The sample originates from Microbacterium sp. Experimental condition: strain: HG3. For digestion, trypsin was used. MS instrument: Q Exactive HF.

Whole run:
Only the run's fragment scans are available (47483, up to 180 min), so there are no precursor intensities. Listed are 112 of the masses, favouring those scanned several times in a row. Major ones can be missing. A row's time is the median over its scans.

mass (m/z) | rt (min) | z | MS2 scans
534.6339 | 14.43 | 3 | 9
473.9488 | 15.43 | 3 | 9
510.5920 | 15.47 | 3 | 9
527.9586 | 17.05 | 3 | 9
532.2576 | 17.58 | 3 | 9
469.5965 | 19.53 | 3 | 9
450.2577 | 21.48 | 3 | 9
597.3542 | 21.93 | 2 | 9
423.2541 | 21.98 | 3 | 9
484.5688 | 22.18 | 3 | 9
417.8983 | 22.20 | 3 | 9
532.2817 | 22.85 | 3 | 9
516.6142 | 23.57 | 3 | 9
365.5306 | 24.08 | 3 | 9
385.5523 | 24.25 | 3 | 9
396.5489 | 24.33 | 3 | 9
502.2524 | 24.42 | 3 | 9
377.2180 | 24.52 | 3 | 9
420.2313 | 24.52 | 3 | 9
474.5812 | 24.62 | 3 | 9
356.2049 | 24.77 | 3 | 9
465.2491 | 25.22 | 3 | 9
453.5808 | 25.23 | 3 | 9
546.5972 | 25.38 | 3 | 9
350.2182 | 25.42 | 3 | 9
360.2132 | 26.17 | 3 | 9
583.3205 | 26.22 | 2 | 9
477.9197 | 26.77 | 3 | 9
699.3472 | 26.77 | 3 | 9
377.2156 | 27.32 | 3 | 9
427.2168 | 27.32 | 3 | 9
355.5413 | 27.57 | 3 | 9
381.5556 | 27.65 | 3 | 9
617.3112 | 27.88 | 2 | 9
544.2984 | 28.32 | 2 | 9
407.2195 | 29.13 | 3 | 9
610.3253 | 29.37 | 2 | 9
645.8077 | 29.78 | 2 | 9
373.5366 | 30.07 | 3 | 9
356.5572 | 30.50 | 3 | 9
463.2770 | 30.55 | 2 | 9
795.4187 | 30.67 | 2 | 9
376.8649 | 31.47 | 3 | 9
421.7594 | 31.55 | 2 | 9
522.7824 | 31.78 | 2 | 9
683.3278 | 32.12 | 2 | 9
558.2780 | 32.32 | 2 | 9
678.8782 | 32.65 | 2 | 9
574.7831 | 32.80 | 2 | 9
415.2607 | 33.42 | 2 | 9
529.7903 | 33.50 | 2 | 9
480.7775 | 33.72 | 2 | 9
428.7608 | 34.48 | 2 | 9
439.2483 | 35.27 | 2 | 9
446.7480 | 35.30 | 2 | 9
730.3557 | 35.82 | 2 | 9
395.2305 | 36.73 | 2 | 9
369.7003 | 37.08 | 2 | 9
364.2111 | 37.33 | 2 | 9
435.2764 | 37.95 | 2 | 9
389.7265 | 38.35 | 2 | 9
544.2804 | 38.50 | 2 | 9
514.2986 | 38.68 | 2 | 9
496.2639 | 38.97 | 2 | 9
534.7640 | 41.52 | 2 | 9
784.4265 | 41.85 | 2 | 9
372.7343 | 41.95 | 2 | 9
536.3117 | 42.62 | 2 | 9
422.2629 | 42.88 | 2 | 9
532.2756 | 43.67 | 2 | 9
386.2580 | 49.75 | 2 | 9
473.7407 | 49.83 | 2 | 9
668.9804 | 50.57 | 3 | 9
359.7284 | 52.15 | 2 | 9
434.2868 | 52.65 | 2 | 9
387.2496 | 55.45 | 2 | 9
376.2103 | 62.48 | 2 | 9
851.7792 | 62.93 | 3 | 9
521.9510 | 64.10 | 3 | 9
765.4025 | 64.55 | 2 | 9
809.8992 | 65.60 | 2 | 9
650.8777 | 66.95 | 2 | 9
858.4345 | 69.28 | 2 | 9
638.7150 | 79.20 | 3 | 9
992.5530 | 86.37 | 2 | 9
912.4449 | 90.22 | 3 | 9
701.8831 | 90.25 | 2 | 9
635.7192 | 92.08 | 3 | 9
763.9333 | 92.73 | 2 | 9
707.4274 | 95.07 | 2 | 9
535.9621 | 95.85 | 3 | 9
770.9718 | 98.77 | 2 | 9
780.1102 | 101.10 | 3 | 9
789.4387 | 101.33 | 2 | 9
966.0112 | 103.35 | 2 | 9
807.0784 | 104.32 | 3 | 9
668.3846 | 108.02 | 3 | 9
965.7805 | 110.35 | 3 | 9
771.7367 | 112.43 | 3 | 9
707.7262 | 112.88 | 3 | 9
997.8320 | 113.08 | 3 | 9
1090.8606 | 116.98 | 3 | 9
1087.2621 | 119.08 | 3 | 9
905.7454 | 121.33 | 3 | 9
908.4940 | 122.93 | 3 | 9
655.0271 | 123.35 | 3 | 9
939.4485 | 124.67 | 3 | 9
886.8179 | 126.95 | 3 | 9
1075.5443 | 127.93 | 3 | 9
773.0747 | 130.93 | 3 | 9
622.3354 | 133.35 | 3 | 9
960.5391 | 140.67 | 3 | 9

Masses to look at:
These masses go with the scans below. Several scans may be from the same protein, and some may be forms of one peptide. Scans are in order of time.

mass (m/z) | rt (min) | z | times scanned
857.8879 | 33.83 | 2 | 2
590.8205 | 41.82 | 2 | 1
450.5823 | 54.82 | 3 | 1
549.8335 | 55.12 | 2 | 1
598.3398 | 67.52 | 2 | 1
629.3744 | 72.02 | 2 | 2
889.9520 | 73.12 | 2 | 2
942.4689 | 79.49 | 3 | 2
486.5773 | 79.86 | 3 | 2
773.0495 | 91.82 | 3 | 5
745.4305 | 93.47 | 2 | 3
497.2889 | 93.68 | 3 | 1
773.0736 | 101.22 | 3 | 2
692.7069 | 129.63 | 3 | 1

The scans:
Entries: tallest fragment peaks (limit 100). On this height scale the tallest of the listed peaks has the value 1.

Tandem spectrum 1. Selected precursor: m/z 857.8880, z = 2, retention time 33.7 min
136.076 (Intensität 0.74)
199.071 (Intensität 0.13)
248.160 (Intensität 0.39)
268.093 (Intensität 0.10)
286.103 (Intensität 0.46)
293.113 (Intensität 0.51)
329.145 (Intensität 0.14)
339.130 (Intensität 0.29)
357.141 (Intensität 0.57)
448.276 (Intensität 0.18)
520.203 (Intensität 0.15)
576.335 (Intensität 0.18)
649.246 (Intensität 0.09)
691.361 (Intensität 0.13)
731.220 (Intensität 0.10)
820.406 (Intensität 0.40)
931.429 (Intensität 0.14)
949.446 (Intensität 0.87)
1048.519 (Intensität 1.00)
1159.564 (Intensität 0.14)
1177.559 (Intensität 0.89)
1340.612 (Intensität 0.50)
Call: ESSAYEVEEDGATVTK
Match confidence: 0.99
Annotation: 1048.52 = y10, 1177.56 = y11, 949.45 = y9, 136.08 = immonium Y, 357.14 = b4-H2O, 293.11 = YE internal, 1340.61 = y12, 286.10 = b3-H2O, 820.41 = y8, 248.16 = y2, 576.34 = y6, 448.28 = y4, 520.20 = b5-H2O, 931.43 = y9-H2O, 691.36 = y7, 199.07 = b2-H2O, 649.25 = b6-H2O

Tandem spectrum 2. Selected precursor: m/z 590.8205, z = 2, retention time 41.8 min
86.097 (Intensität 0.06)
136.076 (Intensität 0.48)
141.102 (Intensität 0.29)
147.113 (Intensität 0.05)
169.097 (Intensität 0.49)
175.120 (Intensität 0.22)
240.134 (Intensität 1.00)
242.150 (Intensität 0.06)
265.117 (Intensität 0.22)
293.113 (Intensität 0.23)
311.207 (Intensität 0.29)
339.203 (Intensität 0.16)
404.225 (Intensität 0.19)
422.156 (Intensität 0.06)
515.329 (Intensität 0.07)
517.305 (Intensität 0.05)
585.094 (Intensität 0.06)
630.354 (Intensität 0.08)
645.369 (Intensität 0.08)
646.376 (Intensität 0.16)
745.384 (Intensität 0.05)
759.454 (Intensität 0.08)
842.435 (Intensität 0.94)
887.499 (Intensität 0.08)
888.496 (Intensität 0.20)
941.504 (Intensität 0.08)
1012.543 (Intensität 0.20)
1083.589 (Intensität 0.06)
Call: PAAVPDDVLQR
Match confidence: 0.99
Annotation: 240.13 = b3, 842.44 = y7, 169.10 = b2, 311.21 = a4, 141.10 = a2, 175.12 = y1, 1012.54 = y9, 339.20 = b4, 630.35 = y5, 941.50 = y8, 515.33 = y4, 86.10 = immonium L/I, 242.15 = LQ internal, 745.38 = y6

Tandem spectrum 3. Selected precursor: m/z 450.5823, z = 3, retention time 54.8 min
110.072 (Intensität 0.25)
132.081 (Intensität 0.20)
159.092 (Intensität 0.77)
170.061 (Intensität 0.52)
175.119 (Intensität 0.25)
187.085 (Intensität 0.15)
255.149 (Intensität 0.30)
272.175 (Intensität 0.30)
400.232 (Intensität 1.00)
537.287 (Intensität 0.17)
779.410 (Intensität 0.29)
Call: WLTGIEIHPGAR
Match confidence: 0.90
Annotation: 400.23 = y4, 159.09 = immonium W, 272.18 = a2, 779.41 = y7, 110.07 = immonium H, 175.12 = y1, 537.29 = y5

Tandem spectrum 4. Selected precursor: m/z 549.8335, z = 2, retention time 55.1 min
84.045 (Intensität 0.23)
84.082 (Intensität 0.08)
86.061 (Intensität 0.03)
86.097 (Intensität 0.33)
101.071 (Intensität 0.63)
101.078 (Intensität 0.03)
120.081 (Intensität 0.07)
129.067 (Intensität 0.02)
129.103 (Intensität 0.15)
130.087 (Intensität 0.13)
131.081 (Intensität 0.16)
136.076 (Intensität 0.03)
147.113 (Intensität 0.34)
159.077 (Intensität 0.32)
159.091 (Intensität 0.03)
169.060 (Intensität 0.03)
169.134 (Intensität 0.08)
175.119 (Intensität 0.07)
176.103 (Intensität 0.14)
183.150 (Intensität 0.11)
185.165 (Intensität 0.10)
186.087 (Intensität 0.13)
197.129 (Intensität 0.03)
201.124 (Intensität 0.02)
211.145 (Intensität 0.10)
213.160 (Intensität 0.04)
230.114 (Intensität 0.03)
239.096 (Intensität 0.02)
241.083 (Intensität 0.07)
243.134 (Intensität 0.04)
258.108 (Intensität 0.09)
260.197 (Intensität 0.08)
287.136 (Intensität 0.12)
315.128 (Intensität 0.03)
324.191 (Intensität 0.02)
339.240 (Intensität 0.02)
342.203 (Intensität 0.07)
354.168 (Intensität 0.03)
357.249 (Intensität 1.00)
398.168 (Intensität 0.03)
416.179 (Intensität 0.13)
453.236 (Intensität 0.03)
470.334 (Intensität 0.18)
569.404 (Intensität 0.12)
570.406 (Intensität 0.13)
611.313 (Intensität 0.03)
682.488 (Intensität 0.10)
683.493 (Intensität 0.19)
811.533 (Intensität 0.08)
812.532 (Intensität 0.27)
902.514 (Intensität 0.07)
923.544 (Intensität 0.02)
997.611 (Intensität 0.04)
Call: no confident match
Part of the spectrum fits: TGQEIVIPLK, 2+, precursor 549.33. Ions: 147.11 = y1, 159.08 = b2, 260.20 = y2, 287.14 = b3, 357.25 = y3, 416.18 = b4, 470.33 = y4, 569.40 = y5, 682.49 = y6, 811.53 = y7

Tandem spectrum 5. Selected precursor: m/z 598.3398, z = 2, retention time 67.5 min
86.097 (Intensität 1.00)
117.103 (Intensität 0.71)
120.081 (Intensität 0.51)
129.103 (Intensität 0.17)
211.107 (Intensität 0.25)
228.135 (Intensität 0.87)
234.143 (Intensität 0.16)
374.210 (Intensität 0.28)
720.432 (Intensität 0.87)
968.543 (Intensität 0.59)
Call: VQTFPLYLSK
Match confidence: 0.90
Protein: Mandelate racemase/muconate lactonizing enzyme family protein (NMQ05_06040, A0ACD4B9G3, Microbacterium maritypicum)
Annotation: 86.10 = immonium L/I, 228.14 = b2, 720.43 = y6, 968.54 = y8, 120.08 = immonium F, 374.21 = PLY internal, 211.11 = b2-NH3, 129.10 = y1-H2O, 234.14 = y2

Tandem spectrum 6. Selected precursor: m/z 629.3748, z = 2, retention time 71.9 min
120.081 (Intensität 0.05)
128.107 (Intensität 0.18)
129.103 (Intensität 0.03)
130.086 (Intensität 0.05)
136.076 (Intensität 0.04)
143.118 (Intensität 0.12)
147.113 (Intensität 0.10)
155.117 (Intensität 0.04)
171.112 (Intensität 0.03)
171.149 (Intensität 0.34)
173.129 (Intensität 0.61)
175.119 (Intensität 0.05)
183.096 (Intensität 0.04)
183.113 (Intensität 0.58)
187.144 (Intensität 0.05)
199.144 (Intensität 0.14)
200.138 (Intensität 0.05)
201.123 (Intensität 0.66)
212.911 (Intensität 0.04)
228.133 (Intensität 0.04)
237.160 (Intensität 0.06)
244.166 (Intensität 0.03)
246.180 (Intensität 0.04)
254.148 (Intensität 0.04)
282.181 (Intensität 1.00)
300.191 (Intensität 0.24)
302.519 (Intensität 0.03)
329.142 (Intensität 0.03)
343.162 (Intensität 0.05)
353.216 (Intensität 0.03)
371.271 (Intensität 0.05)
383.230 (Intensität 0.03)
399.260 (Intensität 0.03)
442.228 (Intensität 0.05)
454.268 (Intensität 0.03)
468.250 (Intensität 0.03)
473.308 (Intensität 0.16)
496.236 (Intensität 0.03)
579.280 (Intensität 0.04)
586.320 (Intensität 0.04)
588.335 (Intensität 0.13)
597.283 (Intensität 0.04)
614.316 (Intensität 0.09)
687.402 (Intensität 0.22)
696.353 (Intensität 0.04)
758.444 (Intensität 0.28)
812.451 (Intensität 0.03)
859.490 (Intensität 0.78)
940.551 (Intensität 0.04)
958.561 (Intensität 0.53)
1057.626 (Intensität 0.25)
Call: VTVVTAVDNLVK
Match confidence: 0.99
Protein: N-acetyl-gamma-glutamyl-phosphate reductase (argC, A0ACD4BA41, Microbacterium maritypicum)
Annotation: 282.18 = b3-H2O, 859.49 = y8, 201.12 = b2, 173.13 = a2, 183.11 = b2-H2O, 958.56 = y9, 171.15 = VV-CO internal, 758.44 = y7, 1057.63 = y10, 300.19 = b3, 687.40 = y6, 473.31 = y4, 199.14 = VV internal, 588.34 = y5, 143.12 = AV-CO internal, 147.11 = y1, 130.09 = y1-NH3, 200.14 = NL-CO internal, 343.16 = DNL internal, 442.23 = VDNL internal, 246.18 = y2, 940.55 = y9-H2O, 228.13 = NL internal, 171.11 = AV internal, 399.26 = b4, 129.10 = y1-H2O

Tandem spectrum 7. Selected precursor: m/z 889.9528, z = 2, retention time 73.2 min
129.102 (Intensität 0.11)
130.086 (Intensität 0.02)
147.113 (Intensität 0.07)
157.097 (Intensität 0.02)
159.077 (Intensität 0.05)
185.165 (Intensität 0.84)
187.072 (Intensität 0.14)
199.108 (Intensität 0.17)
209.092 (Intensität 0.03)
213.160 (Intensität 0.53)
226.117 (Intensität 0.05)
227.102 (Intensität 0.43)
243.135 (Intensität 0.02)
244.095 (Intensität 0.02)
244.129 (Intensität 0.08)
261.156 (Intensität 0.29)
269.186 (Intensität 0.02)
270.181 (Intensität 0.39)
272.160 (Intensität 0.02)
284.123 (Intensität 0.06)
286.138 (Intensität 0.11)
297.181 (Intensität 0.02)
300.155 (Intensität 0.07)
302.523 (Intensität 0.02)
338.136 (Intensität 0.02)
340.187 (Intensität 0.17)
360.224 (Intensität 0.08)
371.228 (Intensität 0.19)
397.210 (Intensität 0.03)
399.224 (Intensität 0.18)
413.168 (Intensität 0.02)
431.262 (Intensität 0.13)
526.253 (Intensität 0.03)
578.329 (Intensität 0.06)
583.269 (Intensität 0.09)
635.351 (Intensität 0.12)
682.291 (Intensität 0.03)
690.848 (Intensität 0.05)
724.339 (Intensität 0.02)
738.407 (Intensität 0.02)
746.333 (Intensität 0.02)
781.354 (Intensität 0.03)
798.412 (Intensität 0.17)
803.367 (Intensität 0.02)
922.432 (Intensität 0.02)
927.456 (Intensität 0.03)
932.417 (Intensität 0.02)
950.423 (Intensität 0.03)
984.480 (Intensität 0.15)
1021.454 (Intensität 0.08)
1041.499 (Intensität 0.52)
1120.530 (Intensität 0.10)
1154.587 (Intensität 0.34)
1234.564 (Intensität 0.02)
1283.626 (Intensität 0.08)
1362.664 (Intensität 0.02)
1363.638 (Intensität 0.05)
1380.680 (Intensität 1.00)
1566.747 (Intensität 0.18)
Call: LVGEPELGGEYGFAVNK
Match confidence: 0.99
Annotation: 1380.68 = y13, 185.17 = a2, 213.16 = b2, 1041.50 = y10, 227.10 = EP internal, 270.18 = b3, 1154.59 = y11, 261.16 = y2, 371.23 = a4, 399.22 = b4, 1566.75 = y15, 199.11 = EP-CO internal, 340.19 = PEL internal, 798.41 = y7, 984.48 = y9, 187.07 = GE internal, 431.26 = y4, 635.35 = y6, 286.14 = VGE internal, 129.10 = y1-H2O, 583.27 = PELGGE internal, 1283.63 = y12, 360.22 = y3, 244.13 = y2-NH3, 147.11 = y1, 300.16 = ELG internal, 284.12 = GEP internal, 578.33 = y5, 690.85 = y13 2+, 159.08 = GE-CO internal, 209.09 = EP-H2O internal, 397.21 = PELG internal, 927.46 = y8, 157.10 = VG internal, 1362.66 = y13-H2O, 413.17 = GEPE internal, 244.10 = GGE internal, 130.09 = y1-NH3, 243.14 = EL internal, 738.41 = b7

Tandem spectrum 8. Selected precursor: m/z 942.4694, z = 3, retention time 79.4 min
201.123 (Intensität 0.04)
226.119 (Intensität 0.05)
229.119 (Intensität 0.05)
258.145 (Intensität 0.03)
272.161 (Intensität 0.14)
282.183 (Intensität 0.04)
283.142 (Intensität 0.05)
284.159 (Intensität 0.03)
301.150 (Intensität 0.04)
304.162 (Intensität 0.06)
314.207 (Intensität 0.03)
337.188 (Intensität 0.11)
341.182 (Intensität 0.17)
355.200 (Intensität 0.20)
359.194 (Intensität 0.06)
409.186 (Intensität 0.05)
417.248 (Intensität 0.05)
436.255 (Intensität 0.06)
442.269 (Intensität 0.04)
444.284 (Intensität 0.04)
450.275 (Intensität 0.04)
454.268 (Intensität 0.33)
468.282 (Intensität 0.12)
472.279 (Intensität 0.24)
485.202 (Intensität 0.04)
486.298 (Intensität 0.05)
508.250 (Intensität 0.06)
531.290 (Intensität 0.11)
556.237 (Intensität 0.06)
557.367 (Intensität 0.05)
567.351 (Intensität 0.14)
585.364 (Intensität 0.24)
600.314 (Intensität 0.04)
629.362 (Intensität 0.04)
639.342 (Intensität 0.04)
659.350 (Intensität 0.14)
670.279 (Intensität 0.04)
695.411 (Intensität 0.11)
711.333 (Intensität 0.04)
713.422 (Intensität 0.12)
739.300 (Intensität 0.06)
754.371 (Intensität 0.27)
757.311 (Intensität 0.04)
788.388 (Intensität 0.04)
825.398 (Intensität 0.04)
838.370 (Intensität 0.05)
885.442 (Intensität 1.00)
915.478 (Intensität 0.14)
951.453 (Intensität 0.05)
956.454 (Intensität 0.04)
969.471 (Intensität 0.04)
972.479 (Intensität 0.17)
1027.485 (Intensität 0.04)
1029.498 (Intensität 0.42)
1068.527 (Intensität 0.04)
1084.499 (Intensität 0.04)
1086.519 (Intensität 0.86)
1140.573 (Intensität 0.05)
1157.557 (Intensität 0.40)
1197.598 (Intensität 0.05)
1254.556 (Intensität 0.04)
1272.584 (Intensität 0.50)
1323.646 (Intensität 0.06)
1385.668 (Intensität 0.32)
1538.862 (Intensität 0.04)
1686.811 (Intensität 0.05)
Call: TAVSLIGASDPGAGGSVLDAGGSPEQNLER
Match confidence: 0.99
Protein: Citrate synthase (F6W70_01640, A0AAD3ZYN8, Microbacterium maritypicum)
Annotation: 885.44 = y7, 1086.52 = y10, 1272.58 = y12, 1029.50 = y9, 1157.56 = y11, 454.27 = b5-H2O, 1385.67 = y13, 585.36 = b6, 472.28 = b5, 972.48 = y8, 341.18 = b4-H2O, 272.16 = b3, 567.35 = b6-H2O, 915.48 = b10, 659.35 = y5, 713.42 = b8, 531.29 = y4, 695.41 = b8-H2O, 1323.65 = b16-H2O, 304.16 = y2, 359.19 = b4, 283.14 = PGAG internal, 229.12 = LD internal, 417.25 = y3, 226.12 = PGA internal, 557.37 = a6, 711.33 = PEQNLE internal, 788.39 = y6, 301.15 = GGSV internal, 444.28 = a5, 201.12 = SL internal, 258.15 = AVS internal, 314.21 = SLI internal

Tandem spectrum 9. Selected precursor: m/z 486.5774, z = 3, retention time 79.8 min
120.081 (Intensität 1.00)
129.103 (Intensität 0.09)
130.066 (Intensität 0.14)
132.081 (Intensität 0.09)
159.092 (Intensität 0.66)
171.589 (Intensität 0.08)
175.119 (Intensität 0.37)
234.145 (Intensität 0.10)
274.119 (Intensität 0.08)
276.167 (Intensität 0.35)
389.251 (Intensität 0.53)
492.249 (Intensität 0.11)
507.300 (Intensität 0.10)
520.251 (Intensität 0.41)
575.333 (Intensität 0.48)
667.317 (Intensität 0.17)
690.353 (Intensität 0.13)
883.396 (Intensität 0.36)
Call: SRFEFTDWLTR
Match confidence: 0.99
Protein: Mandelate racemase/muconate lactonizing enzyme family protein (NMQ05_06040, A0ACD4B9G3, Microbacterium maritypicum)
Annotation: 120.08 = immonium F, 159.09 = immonium W, 389.25 = y3, 575.33 = y4, 520.25 = b4, 175.12 = y1, 883.40 = b7, 276.17 = y2, 667.32 = b5, 690.35 = y5

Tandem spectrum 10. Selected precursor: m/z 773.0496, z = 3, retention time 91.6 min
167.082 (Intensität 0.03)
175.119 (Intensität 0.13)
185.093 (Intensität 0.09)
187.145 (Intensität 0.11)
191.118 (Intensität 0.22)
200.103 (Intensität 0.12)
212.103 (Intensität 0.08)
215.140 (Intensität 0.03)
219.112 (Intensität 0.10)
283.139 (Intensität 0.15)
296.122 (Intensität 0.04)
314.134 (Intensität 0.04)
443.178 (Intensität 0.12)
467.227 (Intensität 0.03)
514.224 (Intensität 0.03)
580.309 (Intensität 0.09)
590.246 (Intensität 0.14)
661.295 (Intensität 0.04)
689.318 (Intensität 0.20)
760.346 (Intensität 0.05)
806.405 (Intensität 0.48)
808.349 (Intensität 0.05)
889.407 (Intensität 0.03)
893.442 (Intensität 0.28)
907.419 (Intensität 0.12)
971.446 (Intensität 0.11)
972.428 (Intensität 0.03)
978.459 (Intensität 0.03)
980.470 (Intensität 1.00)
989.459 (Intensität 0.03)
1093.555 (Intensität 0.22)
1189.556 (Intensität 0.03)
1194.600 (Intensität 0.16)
Call: unknown

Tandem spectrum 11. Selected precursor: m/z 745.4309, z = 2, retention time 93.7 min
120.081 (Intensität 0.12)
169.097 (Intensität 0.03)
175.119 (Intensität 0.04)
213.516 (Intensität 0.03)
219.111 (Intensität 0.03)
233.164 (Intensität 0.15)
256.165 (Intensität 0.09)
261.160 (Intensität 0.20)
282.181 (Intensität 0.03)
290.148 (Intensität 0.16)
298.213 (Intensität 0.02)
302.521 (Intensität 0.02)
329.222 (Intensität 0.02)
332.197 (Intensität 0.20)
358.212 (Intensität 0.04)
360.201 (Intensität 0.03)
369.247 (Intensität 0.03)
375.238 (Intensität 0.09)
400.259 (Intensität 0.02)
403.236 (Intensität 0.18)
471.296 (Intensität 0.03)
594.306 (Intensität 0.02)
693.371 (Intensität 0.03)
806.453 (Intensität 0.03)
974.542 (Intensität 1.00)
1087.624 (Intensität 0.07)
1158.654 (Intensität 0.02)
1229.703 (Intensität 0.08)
Call: LFAALPAIVAYGQR
Match confidence: 0.99
Protein: Citrate synthase (F6W70_01640, A0AAD3ZYN8, Microbacterium maritypicum)
Annotation: 974.54 = y9, 261.16 = b2, 332.20 = b3, 403.24 = b4, 290.15 = FAA internal, 233.16 = a2, 120.08 = immonium F, 256.17 = AAL internal, 375.24 = a4, 1229.70 = y12, 1087.62 = y10, 175.12 = y1, 219.11 = FA internal, 360.20 = y3, 169.10 = PA internal, 693.37 = y6, 806.45 = y7, 282.18 = ALP internal, 1158.65 = y11, 594.31 = y5

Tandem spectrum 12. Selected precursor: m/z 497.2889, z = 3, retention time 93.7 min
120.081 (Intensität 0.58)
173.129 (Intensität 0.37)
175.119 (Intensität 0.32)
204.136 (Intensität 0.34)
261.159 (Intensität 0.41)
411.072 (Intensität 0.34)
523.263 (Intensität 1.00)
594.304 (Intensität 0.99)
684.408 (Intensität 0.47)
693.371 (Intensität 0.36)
Same neutral mass as scan 11, at another charge and at about the same time. Recurring here: that scan's b2, y1, y5 and y6.
Call: LFAALPAIVAYGQR
Match confidence: 0.90
Protein: Citrate synthase (F6W70_01640, A0AAD3ZYN8, Microbacterium maritypicum)
Annotation: 523.26 = y4, 594.30 = y5, 120.08 = immonium F, 684.41 = b7, 261.16 = b2, 693.37 = y6, 175.12 = y1

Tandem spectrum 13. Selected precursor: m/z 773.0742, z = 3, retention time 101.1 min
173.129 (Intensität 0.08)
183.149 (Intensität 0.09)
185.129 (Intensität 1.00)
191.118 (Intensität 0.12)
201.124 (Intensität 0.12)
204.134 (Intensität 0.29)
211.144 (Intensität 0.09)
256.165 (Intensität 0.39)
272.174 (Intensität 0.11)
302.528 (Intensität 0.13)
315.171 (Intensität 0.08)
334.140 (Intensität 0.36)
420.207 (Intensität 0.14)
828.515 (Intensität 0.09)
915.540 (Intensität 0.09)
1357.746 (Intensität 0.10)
Call: LAAFDLEAEAENLRLQISEGK
Match confidence: 0.90
Annotation: 185.13 = b2, 256.17 = b3, 334.14 = AFD internal, 204.13 = y2, 420.21 = y4, 201.12 = IS internal, 1357.75 = y12, 315.17 = y3-H2O, 173.13 = IS-CO internal

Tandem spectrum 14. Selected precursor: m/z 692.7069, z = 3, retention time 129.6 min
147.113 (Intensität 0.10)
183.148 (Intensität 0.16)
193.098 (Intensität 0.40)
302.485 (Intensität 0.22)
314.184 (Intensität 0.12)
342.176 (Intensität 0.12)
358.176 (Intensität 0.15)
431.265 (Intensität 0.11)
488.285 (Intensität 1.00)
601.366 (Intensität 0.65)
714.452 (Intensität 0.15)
Call: GYNPIM(ox)IDLSELLLGGGGIK
Match confidence: 0.90
Annotation: 488.29 = y6, 601.37 = y7, 193.10 = a2, 714.45 = y8, 431.27 = y5, 147.11 = y1

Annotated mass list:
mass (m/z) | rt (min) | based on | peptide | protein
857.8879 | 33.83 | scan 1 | ESSAYEVEEDGATVTK | -
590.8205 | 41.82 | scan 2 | PAAVPDDVLQR | -
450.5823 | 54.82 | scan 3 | WLTGIEIHPGAR | -
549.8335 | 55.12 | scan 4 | not assigned | -
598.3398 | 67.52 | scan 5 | VQTFPLYLSK | Mandelate racemase/muconate lactonizing enzyme family protein (A0ACD4B9G3)
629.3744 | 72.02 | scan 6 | VTVVTAVDNLVK | argC
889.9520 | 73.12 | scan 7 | LVGEPELGGEYGFAVNK | -
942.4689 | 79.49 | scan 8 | TAVSLIGASDPGAGGSVLDAGGSPEQNLER | Citrate synthase (A0AAD3ZYN8)
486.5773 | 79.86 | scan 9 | SRFEFTDWLTR | Mandelate racemase/muconate lactonizing enzyme family protein (A0ACD4B9G3)
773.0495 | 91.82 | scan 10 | not assigned | -
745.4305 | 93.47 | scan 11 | LFAALPAIVAYGQR | Citrate synthase (A0AAD3ZYN8)
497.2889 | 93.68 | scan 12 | LFAALPAIVAYGQR | Citrate synthase (A0AAD3ZYN8)
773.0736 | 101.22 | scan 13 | LAAFDLEAEAENLRLQISEGK | -
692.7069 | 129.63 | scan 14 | GYNPIM(ox)IDLSELLLGGGGIK | -

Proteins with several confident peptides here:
- Scans 5 and 9: 2 peptides of Mandelate racemase/muconate lactonizing enzyme family protein (NMQ05_06040, A0ACD4B9G3, Microbacterium maritypicum). These scans cover residues 6-15 and 267-277 of its 386 residues.
- Scans 8, 11 and 12: 2 peptides of Citrate synthase (F6W70_01640, A0AAD3ZYN8, Microbacterium maritypicum). These scans cover residues 100-129 and 133-146 of its 377 residues.